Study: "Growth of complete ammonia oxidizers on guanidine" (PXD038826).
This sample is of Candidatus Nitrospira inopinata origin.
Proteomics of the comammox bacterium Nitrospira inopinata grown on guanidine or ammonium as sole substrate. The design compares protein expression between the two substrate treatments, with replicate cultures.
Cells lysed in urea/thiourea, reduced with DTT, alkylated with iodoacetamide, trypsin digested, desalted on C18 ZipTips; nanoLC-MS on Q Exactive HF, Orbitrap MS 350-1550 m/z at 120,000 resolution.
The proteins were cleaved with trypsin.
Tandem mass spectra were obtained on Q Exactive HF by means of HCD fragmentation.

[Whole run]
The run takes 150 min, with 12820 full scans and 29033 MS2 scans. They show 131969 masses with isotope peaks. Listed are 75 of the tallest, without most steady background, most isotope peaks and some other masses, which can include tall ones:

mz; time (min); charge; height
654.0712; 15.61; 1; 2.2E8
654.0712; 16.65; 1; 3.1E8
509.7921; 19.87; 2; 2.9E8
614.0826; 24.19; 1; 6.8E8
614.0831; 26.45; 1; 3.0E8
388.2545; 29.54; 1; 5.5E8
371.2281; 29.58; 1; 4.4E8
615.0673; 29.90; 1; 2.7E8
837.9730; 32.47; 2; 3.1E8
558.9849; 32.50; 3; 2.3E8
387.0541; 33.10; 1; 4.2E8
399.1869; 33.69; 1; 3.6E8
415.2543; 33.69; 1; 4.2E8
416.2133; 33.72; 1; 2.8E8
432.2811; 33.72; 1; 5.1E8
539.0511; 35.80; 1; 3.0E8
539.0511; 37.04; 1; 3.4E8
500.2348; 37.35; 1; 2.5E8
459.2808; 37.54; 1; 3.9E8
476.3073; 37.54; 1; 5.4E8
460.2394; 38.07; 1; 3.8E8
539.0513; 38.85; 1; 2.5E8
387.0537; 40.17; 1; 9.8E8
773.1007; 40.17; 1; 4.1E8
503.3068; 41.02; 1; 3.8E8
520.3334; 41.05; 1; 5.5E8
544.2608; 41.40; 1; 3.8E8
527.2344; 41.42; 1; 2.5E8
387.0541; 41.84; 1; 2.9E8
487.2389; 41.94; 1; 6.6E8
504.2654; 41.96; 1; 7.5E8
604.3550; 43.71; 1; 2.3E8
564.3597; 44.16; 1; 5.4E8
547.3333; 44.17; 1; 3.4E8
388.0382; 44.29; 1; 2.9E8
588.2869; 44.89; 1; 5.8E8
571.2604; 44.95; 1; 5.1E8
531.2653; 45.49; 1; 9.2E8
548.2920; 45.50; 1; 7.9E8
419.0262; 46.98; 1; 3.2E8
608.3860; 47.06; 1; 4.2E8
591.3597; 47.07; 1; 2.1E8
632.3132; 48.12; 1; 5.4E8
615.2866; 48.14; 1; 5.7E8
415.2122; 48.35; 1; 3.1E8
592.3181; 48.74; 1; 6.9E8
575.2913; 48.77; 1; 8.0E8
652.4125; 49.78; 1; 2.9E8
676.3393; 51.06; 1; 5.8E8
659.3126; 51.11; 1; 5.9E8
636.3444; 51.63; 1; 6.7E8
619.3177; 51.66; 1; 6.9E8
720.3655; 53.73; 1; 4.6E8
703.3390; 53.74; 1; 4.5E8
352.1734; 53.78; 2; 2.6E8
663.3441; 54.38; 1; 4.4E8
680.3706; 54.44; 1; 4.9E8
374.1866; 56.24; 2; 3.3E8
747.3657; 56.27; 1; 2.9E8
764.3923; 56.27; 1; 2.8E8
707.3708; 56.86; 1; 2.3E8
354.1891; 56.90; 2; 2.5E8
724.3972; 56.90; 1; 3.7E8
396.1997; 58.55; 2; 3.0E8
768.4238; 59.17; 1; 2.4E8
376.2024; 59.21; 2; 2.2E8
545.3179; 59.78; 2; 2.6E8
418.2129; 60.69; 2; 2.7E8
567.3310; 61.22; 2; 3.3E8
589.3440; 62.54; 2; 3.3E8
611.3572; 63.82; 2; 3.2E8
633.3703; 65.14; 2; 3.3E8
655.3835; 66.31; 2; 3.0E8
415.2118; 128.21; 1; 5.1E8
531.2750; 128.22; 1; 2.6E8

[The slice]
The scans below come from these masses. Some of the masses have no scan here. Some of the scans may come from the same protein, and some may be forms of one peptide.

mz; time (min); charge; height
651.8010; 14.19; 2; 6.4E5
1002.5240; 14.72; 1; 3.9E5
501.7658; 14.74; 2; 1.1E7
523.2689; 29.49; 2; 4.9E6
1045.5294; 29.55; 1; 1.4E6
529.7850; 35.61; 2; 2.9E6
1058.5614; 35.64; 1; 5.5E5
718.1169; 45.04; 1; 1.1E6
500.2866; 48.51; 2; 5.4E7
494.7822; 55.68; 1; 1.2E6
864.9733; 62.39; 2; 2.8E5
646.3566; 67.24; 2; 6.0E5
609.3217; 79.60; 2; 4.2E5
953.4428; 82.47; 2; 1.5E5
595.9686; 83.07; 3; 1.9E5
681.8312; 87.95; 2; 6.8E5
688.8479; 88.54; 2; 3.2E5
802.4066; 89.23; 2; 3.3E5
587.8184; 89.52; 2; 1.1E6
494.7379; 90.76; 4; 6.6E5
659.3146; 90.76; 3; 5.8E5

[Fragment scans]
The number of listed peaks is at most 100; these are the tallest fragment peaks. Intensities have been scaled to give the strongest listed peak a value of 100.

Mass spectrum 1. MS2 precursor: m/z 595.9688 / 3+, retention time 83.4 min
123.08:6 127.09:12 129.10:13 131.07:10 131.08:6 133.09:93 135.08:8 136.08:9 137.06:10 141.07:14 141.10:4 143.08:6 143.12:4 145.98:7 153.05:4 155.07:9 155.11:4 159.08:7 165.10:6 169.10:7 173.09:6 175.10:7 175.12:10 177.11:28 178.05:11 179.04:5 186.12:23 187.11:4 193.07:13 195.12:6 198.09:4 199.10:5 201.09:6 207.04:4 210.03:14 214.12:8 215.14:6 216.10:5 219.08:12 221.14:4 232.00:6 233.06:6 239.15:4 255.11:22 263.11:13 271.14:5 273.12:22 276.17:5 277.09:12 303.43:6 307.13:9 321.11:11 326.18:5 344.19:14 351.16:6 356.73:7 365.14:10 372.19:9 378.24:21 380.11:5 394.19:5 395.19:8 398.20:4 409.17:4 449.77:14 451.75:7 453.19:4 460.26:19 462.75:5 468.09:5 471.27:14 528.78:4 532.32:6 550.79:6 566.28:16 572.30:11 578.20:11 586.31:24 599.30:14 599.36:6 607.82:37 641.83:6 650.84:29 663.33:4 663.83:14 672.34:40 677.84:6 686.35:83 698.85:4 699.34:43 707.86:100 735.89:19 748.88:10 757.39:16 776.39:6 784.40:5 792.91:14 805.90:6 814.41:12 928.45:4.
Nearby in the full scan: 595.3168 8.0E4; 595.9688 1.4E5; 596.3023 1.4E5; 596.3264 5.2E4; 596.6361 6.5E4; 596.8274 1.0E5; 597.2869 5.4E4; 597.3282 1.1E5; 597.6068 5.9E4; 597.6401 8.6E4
Match: GTNVAEASDADRPVK(+43.01)RG (likely, 80%)
Source protein: Uncharacterized protein (NITINOP_2020, A0A0S4KUK4, Candidatus Nitrospira), if the peptide is right
Peak labels: 599.36 = y5, 378.24 = y6^2, 471.27 = y8^2, 528.78 = y9^2, 572.30 = y10^2, 607.82 = y11^2, 672.34 = y12^2, 707.86 = y13^2, 757.39 = y14^2, 814.41 = y15^2, 159.08 = b2, 273.12 = b3, 372.19 = b4, 462.75 = y8-NH3^2, 599.30 = y11-NH3^2, 663.33 = y12-H2O^2, 663.83 = y12-NH3^2, 698.85 = y13-H2O^2, 699.34 = y13-NH3^2, 748.88 = y14-NH3^2, 805.90 = y15-NH3^2, 141.07 = b2-H2O, 255.11 = b3-H2O, 131.08 = a2, 344.19 = a4

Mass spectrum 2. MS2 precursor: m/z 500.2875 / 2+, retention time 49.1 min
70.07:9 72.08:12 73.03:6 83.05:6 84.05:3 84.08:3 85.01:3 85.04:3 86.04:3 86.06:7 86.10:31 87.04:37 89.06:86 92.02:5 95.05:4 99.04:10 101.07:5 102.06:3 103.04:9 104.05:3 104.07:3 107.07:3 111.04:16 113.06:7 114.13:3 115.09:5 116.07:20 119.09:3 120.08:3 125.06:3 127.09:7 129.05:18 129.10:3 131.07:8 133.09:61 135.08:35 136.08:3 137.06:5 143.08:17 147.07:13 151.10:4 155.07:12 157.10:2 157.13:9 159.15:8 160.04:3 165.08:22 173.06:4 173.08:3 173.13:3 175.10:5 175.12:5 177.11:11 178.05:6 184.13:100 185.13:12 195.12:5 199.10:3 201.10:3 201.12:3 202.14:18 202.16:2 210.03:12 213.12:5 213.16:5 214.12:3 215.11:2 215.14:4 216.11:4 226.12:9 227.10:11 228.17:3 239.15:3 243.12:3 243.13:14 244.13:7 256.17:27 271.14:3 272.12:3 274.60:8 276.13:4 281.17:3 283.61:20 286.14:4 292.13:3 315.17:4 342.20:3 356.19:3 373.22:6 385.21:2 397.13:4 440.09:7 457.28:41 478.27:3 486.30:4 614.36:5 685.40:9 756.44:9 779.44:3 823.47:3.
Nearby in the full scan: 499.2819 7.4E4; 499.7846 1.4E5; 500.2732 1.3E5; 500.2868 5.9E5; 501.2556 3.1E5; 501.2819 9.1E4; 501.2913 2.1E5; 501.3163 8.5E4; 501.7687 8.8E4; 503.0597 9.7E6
Match: (+43.01)-SLAAQLPTR (unlikely, 35%)
Source protein: Uncharacterized protein (NITINOP_2215, A0A0S4KRW4, Candidatus Nitrospira), if the peptide is right
Peak labels: 175.12 = y1, 373.22 = y3, 486.30 = y4, 614.36 = y5, 685.40 = y6, 756.44 = y7, 244.13 = b2, 315.17 = b3, 356.19 = y3-NH3, 226.12 = b2-H2O, 70.07 = immonium P, 84.05 = immonium Q-NH3, 86.10 = immonium L/I, 101.07 = immonium Q

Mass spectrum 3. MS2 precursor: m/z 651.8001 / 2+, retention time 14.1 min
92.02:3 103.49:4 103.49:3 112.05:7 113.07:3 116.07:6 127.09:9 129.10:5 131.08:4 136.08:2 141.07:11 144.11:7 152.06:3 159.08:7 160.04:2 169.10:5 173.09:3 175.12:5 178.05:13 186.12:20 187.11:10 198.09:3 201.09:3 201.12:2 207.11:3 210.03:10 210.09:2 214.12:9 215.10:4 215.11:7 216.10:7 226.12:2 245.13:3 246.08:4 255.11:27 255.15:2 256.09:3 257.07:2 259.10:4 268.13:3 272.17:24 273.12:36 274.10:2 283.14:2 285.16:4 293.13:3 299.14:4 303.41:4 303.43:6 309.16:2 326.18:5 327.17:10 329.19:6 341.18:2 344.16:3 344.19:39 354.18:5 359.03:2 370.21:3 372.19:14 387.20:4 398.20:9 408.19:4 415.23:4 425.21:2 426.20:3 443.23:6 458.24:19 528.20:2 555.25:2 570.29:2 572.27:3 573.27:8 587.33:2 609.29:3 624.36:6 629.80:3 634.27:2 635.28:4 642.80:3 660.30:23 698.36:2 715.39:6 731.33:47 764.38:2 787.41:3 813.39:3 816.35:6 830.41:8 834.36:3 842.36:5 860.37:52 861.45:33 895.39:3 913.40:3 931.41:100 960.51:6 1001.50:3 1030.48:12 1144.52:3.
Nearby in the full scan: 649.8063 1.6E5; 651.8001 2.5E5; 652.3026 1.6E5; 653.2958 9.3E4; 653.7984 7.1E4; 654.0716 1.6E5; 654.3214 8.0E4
Match: GTNVAEASDADRP (confident, 99%)
Source protein: Uncharacterized protein (NITINOP_2020, A0A0S4KUK4, Candidatus Nitrospira)
Peak labels: 116.07 = y1, 272.17 = y2, 387.20 = y3, 458.24 = y4, 573.27 = y5, 660.30 = y6, 731.33 = y7, 860.37 = y8, 931.41 = y9, 1030.48 = y10, 1144.52 = y11, 159.08 = b2, 273.12 = b3, 372.19 = b4, 443.23 = b5, 572.27 = b6, 255.15 = y2-NH3, 555.25 = y5-H2O, 842.36 = y8-H2O, 913.40 = y9-H2O, 141.07 = b2-H2O, 255.11 = b3-H2O, 256.09 = b3-NH3, 354.18 = b4-H2O, 425.21 = b5-H2O, 426.20 = b5-NH3, 131.08 = a2, 245.13 = a3, 344.19 = a4, 415.23 = a5, 642.80 = parent-H2O^2, 173.09 = int AE-CO, 186.12 = int NV-CO, 198.09 = int TN-H2O, 201.09 = int AE, 214.12 = int NV, 216.10 = int TN, 274.10 = int ASD, 285.16 = int NVA

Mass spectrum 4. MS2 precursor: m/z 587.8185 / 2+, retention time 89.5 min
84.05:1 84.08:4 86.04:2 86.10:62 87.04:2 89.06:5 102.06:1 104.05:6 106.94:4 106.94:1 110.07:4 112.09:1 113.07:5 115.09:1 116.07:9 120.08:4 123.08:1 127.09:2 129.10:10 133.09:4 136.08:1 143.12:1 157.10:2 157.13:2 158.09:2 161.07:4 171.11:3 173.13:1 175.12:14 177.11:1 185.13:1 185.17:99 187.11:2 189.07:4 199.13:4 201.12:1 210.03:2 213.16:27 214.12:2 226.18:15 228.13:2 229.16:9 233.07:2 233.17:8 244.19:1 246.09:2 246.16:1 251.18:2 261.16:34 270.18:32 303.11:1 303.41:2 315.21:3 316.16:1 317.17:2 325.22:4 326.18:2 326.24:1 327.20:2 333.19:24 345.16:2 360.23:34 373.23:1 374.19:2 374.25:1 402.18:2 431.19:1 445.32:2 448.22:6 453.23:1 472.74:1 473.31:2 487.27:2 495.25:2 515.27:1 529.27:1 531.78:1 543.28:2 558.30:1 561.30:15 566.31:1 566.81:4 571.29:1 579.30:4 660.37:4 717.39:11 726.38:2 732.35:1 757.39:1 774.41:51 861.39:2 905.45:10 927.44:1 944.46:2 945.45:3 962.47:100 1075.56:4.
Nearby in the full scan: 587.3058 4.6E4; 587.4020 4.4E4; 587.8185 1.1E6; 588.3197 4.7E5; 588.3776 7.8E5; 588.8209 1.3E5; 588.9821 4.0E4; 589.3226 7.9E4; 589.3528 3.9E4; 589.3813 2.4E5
Match: VIGMGGVLDSAR (confident, 99%)
Source protein: Malate dehydrogenase (mdh, A0A0S4KND2, Candidatus Nitrospira)
Peak labels: 175.12 = y1, 246.16 = y2, 333.19 = y3, 448.22 = y4, 561.30 = y5, 660.37 = y6, 717.39 = y7, 774.41 = y8, 905.45 = y9, 453.23 = y9^2, 962.47 = y10, 1075.56 = y11, 213.16 = b2, 270.18 = b3, 515.27 = b6, 158.09 = y1-NH3, 316.16 = y3-NH3, 431.19 = y4-NH3, 757.39 = y8-NH3, 944.46 = y10-H2O, 945.45 = y10-NH3, 472.74 = y10-H2O^2, 529.27 = y11-H2O^2, 185.17 = a2, 487.27 = a6, 579.30 = parent-NH3^2, 129.10 = int GV-CO, 143.12 = int IG-CO, 157.10 = int GV, 161.07 = int GM-CO, 171.11 = int IG, 189.07 = int GM, 214.12 = int GGV, 246.09 = int GMG, 303.11 = int GMGG, 327.20 = int GGVL, 345.16 = int MGGV, 86.10 = immonium L/I, 104.05 = immonium M, 112.09 = immonium R-NH3

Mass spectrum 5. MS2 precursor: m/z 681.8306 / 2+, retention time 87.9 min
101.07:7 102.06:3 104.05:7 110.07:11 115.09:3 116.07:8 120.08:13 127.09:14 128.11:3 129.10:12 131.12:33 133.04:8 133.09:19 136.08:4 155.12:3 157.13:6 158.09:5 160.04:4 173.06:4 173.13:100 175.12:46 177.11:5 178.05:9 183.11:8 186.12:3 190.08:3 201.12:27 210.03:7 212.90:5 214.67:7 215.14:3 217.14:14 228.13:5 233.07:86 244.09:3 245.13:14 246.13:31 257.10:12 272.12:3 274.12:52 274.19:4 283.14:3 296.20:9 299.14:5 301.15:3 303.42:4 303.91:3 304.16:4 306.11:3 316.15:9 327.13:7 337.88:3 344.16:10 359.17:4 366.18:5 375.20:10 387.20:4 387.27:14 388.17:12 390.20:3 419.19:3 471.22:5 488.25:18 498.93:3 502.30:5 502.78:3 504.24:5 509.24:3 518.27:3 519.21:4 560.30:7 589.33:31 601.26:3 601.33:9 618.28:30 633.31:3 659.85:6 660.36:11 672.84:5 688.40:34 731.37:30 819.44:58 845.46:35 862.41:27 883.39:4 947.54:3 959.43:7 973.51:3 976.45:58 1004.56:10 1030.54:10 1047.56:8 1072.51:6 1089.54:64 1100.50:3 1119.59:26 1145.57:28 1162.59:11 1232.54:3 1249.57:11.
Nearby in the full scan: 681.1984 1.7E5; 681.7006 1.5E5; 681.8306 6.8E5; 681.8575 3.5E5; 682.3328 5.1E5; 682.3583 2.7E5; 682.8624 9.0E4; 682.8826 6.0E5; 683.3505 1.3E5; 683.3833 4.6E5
Match: IC(+57.02)LNMINEAER (confident, 99%)
Source protein: cysteine synthase (cysK, A0A0S4KXF1, Candidatus Nitrospira)
Peak labels: 175.12 = y1, 304.16 = y2, 375.20 = y3, 504.24 = y4, 618.28 = y5, 731.37 = y6, 862.41 = y7, 976.45 = y8, 1089.54 = y9, 1249.57 = y10, 274.12 = b2, 387.20 = b3, 158.09 = y1-NH3, 601.26 = y5-NH3, 959.43 = y8-NH3, 1072.51 = y9-NH3, 1232.54 = y10-NH3, 246.13 = a2, 359.17 = int LNM, 388.17 = int C(+57.02)LN, 519.21 = int C(+57.02)LNM, 102.06 = immonium E, 104.05 = immonium M, 133.04 = immonium C(cam)

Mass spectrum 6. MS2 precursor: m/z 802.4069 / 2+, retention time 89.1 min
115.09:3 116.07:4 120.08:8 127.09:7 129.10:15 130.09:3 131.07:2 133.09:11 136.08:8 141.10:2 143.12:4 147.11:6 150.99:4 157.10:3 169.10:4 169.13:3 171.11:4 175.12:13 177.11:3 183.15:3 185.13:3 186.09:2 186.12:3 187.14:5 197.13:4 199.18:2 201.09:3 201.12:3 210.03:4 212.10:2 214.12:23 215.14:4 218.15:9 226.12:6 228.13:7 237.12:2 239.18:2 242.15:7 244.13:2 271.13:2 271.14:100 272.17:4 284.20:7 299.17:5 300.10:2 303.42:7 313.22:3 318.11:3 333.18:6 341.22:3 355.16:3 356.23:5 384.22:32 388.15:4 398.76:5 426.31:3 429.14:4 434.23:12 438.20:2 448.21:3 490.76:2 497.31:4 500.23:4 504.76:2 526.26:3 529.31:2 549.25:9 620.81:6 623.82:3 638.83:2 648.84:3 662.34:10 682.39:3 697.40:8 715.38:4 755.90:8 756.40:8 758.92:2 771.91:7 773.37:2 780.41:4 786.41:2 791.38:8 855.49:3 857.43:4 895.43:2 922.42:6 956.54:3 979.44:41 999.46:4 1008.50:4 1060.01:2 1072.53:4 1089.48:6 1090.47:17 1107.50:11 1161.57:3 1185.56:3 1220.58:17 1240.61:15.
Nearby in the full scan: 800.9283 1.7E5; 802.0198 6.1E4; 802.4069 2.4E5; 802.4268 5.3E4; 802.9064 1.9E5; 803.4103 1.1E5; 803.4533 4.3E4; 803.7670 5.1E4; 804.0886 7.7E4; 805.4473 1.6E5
Match: (+43.01)-GLGLLQGMELDTDAK (probable, 90%)
Source protein: Acetylornithine aminotransferase (argD, A0A0S4KP51, Candidatus Nitrospira)
Peak labels: 147.11 = y1, 218.15 = y2, 333.18 = y3, 434.23 = y4, 549.25 = y5, 662.34 = y6, 791.38 = y7, 922.42 = y8, 979.44 = y9, 1107.50 = y10, 1220.58 = y11, 214.12 = b2, 271.14 = b3, 384.22 = b4, 497.31 = b5, 682.39 = b7, 129.10 = y1-H2O, 130.09 = y1-NH3, 201.12 = y2-NH3, 773.37 = y7-H2O, 1089.48 = y10-H2O, 1090.47 = y10-NH3, 186.12 = a2, 356.23 = a4, 143.12 = int LG-CO, 171.11 = int LG, 186.09 = int QG, 242.15 = int LQ, 284.20 = int LGL, 299.17 = int LQG, 300.10 = int GME-H2O, 318.11 = int GME

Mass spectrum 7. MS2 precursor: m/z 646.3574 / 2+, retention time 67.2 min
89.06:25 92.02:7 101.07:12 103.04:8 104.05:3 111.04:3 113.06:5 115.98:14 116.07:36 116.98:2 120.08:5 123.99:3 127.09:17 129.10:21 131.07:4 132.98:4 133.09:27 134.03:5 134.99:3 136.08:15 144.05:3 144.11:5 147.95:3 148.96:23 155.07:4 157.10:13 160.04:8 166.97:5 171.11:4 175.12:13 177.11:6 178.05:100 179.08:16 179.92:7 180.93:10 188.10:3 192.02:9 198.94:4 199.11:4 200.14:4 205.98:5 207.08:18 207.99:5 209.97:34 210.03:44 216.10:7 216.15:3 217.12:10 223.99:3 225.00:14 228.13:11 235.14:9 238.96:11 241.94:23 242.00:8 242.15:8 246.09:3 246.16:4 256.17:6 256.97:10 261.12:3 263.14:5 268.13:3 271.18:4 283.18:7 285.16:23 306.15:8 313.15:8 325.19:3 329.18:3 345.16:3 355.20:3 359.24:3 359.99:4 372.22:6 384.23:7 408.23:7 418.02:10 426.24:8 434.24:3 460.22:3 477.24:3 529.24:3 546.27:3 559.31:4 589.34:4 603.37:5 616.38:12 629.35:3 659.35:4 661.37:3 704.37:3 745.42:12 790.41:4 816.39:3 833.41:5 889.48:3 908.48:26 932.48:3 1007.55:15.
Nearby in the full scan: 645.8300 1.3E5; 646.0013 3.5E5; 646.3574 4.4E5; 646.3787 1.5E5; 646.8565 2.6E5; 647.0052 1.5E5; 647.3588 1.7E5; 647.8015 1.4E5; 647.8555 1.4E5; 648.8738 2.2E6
Match: (+43.01)-IQVYEGTVIAR (probable, 90%)
Source protein: Large ribosomal subunit protein bL19 (rplS, A0A0S4KV06, Candidatus Nitrospira)
Peak labels: 175.12 = y1, 246.16 = y2, 359.24 = y3, 616.38 = y6, 745.42 = y7, 908.48 = y8, 1007.55 = y9, 157.10 = b1, 285.16 = b2, 384.23 = b3, 271.18 = y5-H2O^2, 559.31 = y10-H2O^2, 268.13 = b2-NH3, 816.39 = b7-H2O, 129.10 = a1, 101.07 = immonium Q, 136.08 = immonium Y

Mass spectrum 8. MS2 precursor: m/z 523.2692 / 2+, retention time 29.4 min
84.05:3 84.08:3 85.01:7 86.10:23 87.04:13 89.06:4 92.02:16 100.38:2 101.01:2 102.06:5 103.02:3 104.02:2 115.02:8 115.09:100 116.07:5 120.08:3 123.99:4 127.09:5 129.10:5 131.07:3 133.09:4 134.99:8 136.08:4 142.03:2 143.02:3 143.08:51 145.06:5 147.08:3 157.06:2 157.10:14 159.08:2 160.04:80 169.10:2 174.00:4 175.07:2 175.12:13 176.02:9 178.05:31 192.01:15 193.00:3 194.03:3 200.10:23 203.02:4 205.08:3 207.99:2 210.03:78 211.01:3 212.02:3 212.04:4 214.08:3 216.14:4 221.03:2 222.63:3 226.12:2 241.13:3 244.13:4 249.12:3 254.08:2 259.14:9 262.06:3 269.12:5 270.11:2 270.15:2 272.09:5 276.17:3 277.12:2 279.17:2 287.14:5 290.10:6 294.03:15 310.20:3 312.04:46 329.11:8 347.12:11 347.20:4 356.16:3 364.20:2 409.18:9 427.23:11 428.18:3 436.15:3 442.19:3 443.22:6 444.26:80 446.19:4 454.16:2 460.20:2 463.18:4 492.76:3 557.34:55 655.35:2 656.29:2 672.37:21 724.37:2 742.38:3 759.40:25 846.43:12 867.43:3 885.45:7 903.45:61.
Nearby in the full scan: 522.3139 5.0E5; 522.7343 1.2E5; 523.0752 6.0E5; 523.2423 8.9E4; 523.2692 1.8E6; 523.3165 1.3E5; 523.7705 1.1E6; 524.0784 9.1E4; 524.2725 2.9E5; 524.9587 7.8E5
Match: (+43.01)-VGSSDLPATR (probable, 90%)
Source protein: DUF3386 family protein (NITINOP_3026, A0A0S4KXS5, Candidatus Nitrospira)
Peak labels: 175.12 = y1, 276.17 = y2, 347.20 = y3, 444.26 = y4, 557.34 = y5, 279.17 = y5^2, 672.37 = y6, 759.40 = y7, 846.43 = y8, 903.45 = y9, 143.08 = b1, 200.10 = b2, 287.14 = b3, 427.23 = y4-NH3, 885.45 = y9-H2O, 443.22 = y9-H2O^2, 269.12 = b3-H2O, 356.16 = b4-H2O, 115.09 = a1, 259.14 = a3, 145.06 = int GS, 147.08 = int SS-CO, 157.06 = int SS-H2O, 169.10 = int PA, 175.07 = int SS, 270.15 = int PAT, 272.09 = int SSD-H2O, 290.10 = int SSD, 347.12 = int GSSD, 86.10 = immonium L/I

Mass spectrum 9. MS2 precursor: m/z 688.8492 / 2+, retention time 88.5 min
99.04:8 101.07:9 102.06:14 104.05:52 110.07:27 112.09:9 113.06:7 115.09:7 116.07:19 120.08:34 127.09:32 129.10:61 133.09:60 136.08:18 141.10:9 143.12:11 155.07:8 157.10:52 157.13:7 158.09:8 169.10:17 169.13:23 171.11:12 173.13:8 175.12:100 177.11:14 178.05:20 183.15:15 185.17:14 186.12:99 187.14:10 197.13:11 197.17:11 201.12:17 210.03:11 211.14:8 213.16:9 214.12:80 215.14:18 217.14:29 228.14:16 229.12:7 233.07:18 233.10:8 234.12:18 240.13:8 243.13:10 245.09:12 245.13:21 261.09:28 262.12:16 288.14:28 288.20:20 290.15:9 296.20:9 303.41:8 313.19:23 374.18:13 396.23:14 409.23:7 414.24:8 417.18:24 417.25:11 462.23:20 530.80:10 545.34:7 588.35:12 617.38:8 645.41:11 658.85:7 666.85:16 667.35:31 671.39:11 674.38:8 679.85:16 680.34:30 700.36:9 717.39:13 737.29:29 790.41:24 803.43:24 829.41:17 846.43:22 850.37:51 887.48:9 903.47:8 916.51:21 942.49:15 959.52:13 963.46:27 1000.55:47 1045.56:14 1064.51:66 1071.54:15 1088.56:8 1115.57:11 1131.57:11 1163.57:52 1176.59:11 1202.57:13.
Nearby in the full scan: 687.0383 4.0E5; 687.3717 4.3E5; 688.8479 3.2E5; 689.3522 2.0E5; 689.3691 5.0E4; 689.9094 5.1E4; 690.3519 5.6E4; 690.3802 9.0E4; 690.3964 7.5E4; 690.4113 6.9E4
Match: NVVTILC(+57.02)DTGER (confident, 99%)
Source protein: cysteine synthase (cysK, A0A0S4KXF1, Candidatus Nitrospira)
Peak labels: 175.12 = y1, 462.23 = y4, 737.29 = y6, 850.37 = y7, 963.46 = y8, 1064.51 = y9, 1163.57 = y10, 214.12 = b2, 313.19 = b3, 414.24 = b4, 1202.57 = b11, 158.09 = y1-NH3, 417.18 = y7-NH3^2, 396.23 = b4-H2O, 186.12 = a2, 102.06 = immonium E, 112.09 = immonium R-NH3

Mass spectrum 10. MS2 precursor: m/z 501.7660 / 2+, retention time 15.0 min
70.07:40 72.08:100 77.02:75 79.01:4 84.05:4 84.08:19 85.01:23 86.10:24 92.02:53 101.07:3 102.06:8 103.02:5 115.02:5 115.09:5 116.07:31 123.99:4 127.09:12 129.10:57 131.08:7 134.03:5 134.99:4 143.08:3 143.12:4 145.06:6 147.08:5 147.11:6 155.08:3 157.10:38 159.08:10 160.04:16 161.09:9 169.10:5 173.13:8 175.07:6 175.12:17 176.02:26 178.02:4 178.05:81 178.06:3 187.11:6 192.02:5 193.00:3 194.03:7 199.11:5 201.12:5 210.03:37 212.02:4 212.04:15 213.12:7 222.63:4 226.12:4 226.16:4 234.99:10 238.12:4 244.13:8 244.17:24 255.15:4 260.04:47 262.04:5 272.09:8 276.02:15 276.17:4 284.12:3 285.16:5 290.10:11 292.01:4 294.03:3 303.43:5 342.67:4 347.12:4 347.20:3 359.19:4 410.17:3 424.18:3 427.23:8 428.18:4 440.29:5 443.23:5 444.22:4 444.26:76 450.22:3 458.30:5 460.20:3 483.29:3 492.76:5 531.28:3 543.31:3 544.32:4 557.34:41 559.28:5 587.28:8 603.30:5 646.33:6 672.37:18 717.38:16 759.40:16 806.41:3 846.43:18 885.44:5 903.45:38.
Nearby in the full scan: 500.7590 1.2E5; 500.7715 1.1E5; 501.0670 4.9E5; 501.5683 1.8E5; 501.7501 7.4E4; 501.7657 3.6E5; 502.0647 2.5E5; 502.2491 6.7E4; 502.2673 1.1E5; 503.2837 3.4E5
Against scan 8, the neutral mass is about 43.01 Da lighter. Shared peaks include scan 8's y2, y3, y4, y5, y6, y7, y8 and y9. Shifted by that mass: that scan's b2 to 157.10, b3 to 244.13.
Match: VGSSDLPATR (confident, 99%)
Source protein: DUF3386 family protein (NITINOP_3026, A0A0S4KXS5, Candidatus Nitrospira)
Peak labels: 175.12 = y1, 276.17 = y2, 347.20 = y3, 444.26 = y4, 557.34 = y5, 672.37 = y6, 759.40 = y7, 846.43 = y8, 903.45 = y9, 157.10 = b2, 244.13 = b3, 427.23 = y4-NH3, 885.44 = y9-H2O, 443.23 = y9-H2O^2, 226.12 = b3-H2O, 428.18 = b5-H2O, 129.10 = a2, 492.76 = parent-H2O^2, 272.09 = int SSD-H2O, 290.10 = int SSD, 347.12 = int GSSD, 70.07 = immonium P, 72.08 = immonium V, 86.10 = immonium L/I

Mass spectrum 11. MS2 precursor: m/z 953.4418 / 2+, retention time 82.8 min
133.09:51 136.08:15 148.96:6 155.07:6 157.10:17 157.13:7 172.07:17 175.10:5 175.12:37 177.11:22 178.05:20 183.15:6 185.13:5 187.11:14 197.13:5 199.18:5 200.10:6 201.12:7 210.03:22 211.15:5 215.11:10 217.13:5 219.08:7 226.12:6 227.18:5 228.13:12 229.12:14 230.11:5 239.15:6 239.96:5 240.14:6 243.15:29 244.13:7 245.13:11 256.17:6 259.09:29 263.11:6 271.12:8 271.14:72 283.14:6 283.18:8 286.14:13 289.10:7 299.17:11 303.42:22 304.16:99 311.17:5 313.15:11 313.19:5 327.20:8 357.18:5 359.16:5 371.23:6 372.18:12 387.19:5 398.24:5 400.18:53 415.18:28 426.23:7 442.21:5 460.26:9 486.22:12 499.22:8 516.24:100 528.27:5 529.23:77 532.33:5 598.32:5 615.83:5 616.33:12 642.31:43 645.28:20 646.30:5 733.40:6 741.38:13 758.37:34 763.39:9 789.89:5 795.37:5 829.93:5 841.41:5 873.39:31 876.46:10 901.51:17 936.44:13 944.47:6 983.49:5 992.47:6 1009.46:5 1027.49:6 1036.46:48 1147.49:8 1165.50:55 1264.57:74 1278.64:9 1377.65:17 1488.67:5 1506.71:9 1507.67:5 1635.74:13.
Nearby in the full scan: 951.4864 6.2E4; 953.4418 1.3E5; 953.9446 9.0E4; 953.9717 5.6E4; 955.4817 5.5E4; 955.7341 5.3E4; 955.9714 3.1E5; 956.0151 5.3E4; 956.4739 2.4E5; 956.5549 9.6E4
Match: (+43.01)-AGVEEIVEYDLEPDER (probable, 90%)
Source protein: Malate dehydrogenase (mdh, A0A0S4KND2, Candidatus Nitrospira)
Peak labels: 175.12 = y1, 304.16 = y2, 516.24 = y4, 645.28 = y5, 758.37 = y6, 873.39 = y7, 1036.46 = y8, 1165.50 = y9, 1264.57 = y10, 1377.65 = y11, 1635.74 = y13, 172.07 = b2, 271.14 = b3, 400.18 = b4, 529.23 = b5, 642.31 = b6, 741.38 = b7, 499.22 = y4-NH3, 1147.49 = y9-H2O, 243.15 = a3, 157.10 = int GV, 201.12 = int VE-CO, 229.12 = int VE, 259.09 = int EE, 286.14 = int GVE, 372.18 = int EEI, 415.18 = int GVEE, 136.08 = immonium Y

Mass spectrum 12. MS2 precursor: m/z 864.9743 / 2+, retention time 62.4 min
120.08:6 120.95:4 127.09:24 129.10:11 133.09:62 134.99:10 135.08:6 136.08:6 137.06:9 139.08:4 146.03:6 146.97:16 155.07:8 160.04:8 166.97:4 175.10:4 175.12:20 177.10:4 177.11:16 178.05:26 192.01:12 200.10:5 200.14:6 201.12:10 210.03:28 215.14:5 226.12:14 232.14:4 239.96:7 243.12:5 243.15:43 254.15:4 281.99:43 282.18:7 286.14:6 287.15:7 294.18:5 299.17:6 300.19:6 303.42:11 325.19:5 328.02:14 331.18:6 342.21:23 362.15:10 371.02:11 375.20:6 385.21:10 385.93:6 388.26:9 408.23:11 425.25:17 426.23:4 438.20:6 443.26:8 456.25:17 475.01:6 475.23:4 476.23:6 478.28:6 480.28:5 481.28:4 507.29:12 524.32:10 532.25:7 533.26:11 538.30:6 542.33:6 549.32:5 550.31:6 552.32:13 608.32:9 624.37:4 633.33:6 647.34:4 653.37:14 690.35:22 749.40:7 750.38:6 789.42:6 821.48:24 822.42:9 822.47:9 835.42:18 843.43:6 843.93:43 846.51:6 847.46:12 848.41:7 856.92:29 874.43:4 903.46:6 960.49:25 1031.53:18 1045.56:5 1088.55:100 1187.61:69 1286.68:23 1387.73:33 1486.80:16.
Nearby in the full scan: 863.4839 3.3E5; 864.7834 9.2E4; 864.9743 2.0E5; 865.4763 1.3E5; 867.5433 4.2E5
Match: AK(+43.01)VTVVGAGNVGGTTAQR (possible, 60%); else (+43.01)-AKVTVVGAGNVGGTTAQR (unlikely, 30%)
Source protein: Malate dehydrogenase (mdh, A0A0S4KND2, Candidatus Nitrospira)
Peak labels under the best match: 175.12 = y1, 633.33 = y6, 690.35 = y7, 789.42 = y8, 903.46 = y9, 960.49 = y10, 1031.53 = y11, 1088.55 = y12, 1187.61 = y13, 1286.68 = y14, 1387.73 = y15, 1486.80 = y16, 243.15 = b2, 342.21 = b3, 443.26 = b4, 542.33 = b5, 226.12 = b2-NH3, 325.19 = b3-NH3, 425.25 = b4-H2O, 426.23 = b4-NH3, 524.32 = b5-H2O, 624.37 = b6-NH3, 282.18 = int VTV-H2O, 300.19 = int VTV

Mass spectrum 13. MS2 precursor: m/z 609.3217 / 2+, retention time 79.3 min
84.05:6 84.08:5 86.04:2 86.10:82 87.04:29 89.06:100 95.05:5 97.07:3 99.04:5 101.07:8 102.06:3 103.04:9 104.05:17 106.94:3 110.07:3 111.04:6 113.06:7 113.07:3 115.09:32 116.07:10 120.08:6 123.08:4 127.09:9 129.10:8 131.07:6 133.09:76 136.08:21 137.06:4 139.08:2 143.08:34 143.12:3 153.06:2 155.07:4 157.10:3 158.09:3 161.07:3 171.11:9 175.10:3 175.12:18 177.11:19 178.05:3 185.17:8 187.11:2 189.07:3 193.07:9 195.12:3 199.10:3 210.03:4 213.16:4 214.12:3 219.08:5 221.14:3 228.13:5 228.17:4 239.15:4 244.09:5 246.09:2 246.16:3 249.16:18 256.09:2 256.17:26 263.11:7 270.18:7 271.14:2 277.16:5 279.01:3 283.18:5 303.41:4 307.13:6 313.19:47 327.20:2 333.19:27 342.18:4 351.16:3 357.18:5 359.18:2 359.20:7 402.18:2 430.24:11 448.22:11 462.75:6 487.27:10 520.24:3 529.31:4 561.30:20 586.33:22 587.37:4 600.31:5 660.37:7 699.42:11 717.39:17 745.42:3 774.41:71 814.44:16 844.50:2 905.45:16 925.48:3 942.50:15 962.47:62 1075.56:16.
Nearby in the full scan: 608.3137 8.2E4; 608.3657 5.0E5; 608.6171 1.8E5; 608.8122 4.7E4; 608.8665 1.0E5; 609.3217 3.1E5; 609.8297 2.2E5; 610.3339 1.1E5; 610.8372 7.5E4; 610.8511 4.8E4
Against scan 4, the neutral mass is about 43.01 Da heavier. The peaks in common include that scan's y4, y5, y6, y7, y8, y9, y10 and y11. Moved by the same mass: that scan's b2 to 256.17, b3 to 313.19.
Match: (+43.01)-VIGMGGVLDSAR (probable, 85%)
Source protein: Malate dehydrogenase (mdh, A0A0S4KND2, Candidatus Nitrospira)
Peak labels: 175.12 = y1, 246.16 = y2, 333.19 = y3, 448.22 = y4, 561.30 = y5, 660.37 = y6, 717.39 = y7, 774.41 = y8, 905.45 = y9, 962.47 = y10, 1075.56 = y11, 143.08 = b1, 256.17 = b2, 313.19 = b3, 158.09 = y1-NH3, 115.09 = a1, 228.17 = a2, 129.10 = int GV-CO, 143.12 = int IG-CO, 157.10 = int GV, 161.07 = int GM-CO, 171.11 = int IG, 185.17 = int VL-CO, 189.07 = int GM, 213.16 = int VL, 214.12 = int GGV, 246.09 = int GMG, 270.18 = int GVL, 327.20 = int GGVL, 359.18 = int IGMG, 86.10 = immonium L/I, 104.05 = immonium M

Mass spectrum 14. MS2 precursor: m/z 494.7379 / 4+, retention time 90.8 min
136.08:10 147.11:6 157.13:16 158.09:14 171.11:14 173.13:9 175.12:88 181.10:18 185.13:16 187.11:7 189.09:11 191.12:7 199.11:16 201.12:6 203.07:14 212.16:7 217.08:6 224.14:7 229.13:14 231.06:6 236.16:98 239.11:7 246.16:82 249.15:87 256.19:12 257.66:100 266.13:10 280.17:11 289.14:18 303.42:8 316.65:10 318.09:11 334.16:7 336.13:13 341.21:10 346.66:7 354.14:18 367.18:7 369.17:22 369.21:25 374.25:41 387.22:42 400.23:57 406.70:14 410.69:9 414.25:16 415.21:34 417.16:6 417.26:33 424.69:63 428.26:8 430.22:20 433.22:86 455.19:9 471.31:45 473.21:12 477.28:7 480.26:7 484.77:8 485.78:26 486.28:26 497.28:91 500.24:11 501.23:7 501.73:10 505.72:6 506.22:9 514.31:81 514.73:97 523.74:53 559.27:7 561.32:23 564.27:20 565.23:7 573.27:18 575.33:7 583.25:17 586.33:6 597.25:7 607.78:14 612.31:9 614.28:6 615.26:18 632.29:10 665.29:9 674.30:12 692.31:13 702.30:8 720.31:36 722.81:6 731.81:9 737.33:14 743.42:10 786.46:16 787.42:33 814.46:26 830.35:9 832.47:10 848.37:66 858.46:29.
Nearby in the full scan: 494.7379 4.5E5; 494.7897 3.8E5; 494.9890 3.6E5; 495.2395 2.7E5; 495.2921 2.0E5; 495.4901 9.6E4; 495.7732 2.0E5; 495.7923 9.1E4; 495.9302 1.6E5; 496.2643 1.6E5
Match: SEHTQHQPTVSDDPK(+43.01)AR (probable, 90%)
Source protein: DUF3386 family protein (NITINOP_3026, A0A0S4KXS5, Candidatus Nitrospira)
Peak labels: 175.12 = y1, 246.16 = y2, 417.26 = y3, 514.31 = y4, 257.66 = y4^2, 217.08 = b2, 354.14 = b3, 455.19 = b4, 583.25 = b5, 720.31 = b6, 848.37 = b7, 424.69 = b7^2, 473.21 = b8^2, 523.74 = b9^2, 573.27 = b10^2, 674.30 = b12^2, 731.81 = b13^2, 158.09 = y1-NH3, 229.13 = y2-NH3, 400.23 = y3-NH3, 497.28 = y4-NH3, 249.15 = y4-NH3^2, 612.31 = y5-NH3, 336.13 = b3-H2O, 565.23 = b5-H2O, 702.30 = b6-H2O, 830.35 = b7-H2O, 514.73 = b9-H2O^2, 564.27 = b10-H2O^2, 607.78 = b11-H2O^2, 665.29 = b12-H2O^2, 722.81 = b13-H2O^2, 189.09 = a2, 692.31 = a6, 171.11 = int PT-CO, 173.13 = int TV-CO, 181.10 = int PT-H2O, 187.11 = int VS, 199.11 = int PT, 201.12 = int TV, 203.07 = int SD, 231.06 = int DD, 239.11 = int HT, 266.13 = int QH, 318.09 = int SDD, 367.18 = int HTQ, 417.16 = int VSDD, 500.24 = int PTVSD, 615.26 = int PTVSDD

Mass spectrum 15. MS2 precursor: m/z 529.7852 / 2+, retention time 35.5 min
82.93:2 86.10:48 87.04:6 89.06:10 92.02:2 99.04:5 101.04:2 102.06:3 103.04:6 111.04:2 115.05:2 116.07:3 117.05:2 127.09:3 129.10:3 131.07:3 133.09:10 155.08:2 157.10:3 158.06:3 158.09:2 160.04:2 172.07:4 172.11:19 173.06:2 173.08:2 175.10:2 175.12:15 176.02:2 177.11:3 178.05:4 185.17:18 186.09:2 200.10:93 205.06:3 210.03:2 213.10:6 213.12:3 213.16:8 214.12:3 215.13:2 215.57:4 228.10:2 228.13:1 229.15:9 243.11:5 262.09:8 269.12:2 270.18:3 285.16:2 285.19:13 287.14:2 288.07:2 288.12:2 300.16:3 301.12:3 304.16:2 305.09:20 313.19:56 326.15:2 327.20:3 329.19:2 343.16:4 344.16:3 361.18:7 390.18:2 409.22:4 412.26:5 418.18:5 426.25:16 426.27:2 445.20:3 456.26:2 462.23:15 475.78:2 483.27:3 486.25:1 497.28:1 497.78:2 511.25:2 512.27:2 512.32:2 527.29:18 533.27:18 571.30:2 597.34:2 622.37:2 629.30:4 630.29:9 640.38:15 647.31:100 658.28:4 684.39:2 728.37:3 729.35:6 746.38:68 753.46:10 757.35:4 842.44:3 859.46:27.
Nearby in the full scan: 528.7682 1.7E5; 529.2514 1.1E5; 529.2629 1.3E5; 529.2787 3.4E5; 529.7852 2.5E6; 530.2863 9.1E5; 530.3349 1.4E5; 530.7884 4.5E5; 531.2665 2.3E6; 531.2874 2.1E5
Match: (+43.01)-GVLVNATGER (probable, 90%)
Source protein: Acetylornithine aminotransferase (argD, A0A0S4KP51, Candidatus Nitrospira)
Peak labels: 175.12 = y1, 304.16 = y2, 361.18 = y3, 462.23 = y4, 533.27 = y5, 647.31 = y6, 746.38 = y7, 859.46 = y8, 101.04 = b1, 200.10 = b2, 313.19 = b3, 412.26 = b4, 597.34 = b6, 158.09 = y1-NH3, 287.14 = y2-NH3, 344.16 = y3-NH3, 445.20 = y4-NH3, 629.30 = y6-H2O, 630.29 = y6-NH3, 728.37 = y7-H2O, 729.35 = y7-NH3, 842.44 = y8-NH3, 172.11 = a2, 285.19 = a3, 185.17 = int VL-CO, 186.09 = int NA, 213.16 = int VL, 214.12 = int VN, 285.16 = int VNA, 288.12 = int TGE, 327.20 = int LVN, 426.27 = int VLVN, 86.10 = immonium L/I, 102.06 = immonium E

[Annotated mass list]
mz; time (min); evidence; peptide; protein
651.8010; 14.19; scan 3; GTNVAEASDADRP; Uncharacterized protein (A0A0S4KUK4)
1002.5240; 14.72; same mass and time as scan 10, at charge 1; VGSSDLPATR; DUF3386 family protein (A0A0S4KXS5)
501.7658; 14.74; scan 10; VGSSDLPATR; DUF3386 family protein (A0A0S4KXS5)
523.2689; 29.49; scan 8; (+43.01)-VGSSDLPATR; DUF3386 family protein (A0A0S4KXS5)
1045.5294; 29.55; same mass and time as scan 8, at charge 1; (+43.01)-VGSSDLPATR; DUF3386 family protein (A0A0S4KXS5)
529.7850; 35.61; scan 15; (+43.01)-GVLVNATGER; argD
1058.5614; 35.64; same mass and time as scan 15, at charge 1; (+43.01)-GVLVNATGER; argD
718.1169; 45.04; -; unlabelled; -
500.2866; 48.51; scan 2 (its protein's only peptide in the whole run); (+43.01)-SLAAQLPTR (only a guess); Uncharacterized protein (A0A0S4KRW4), if the peptide is right (rests on one peptide)
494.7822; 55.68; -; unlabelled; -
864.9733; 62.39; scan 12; AK(+43.01)VTVVGAGNVGGTTAQR (site uncertain); mdh
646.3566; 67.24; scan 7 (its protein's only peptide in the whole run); (+43.01)-IQVYEGTVIAR; rplS (rests on one peptide)
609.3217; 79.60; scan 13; (+43.01)-VIGMGGVLDSAR; mdh
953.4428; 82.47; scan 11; (+43.01)-AGVEEIVEYDLEPDER; mdh
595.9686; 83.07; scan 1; GTNVAEASDADRPVK(+43.01)RG (uncertain); Uncharacterized protein (A0A0S4KUK4), if the peptide is right
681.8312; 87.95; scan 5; IC(+57.02)LNMINEAER; cysK
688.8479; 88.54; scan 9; NVVTILC(+57.02)DTGER; cysK
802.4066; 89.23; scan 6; (+43.01)-GLGLLQGMELDTDAK; argD
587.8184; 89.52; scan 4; VIGMGGVLDSAR; mdh
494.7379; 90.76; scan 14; SEHTQHQPTVSDDPK(+43.01)AR; DUF3386 family protein (A0A0S4KXS5)
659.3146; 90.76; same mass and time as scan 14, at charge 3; SEHTQHQPTVSDDPK(+43.01)AR; DUF3386 family protein (A0A0S4KXS5)

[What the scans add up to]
- Scans 4, 11, 12 and 13: 3 peptides of Malate dehydrogenase (mdh, A0A0S4KND2, Candidatus Nitrospira). These scans cover residues 32-49, 169-180 and 303-318 of its 340 residues.
- Scans 5 and 9: 2 peptides of cysteine synthase (cysK, A0A0S4KXF1, Candidatus Nitrospira). These scans cover residues 49-59 and 288-299 of its 309 residues.
- Scans 6 and 15: 2 peptides of Acetylornithine aminotransferase (argD, A0A0S4KP51, Candidatus Nitrospira). These scans cover residues 334-348 and 358-367 of its 405 residues.
- Scans 8, 10 and 14: 2 peptides of DUF3386 family protein (NITINOP_3026, A0A0S4KXS5, Candidatus Nitrospira). These scans cover residues 2-18 and 192-201 of its 224 residues.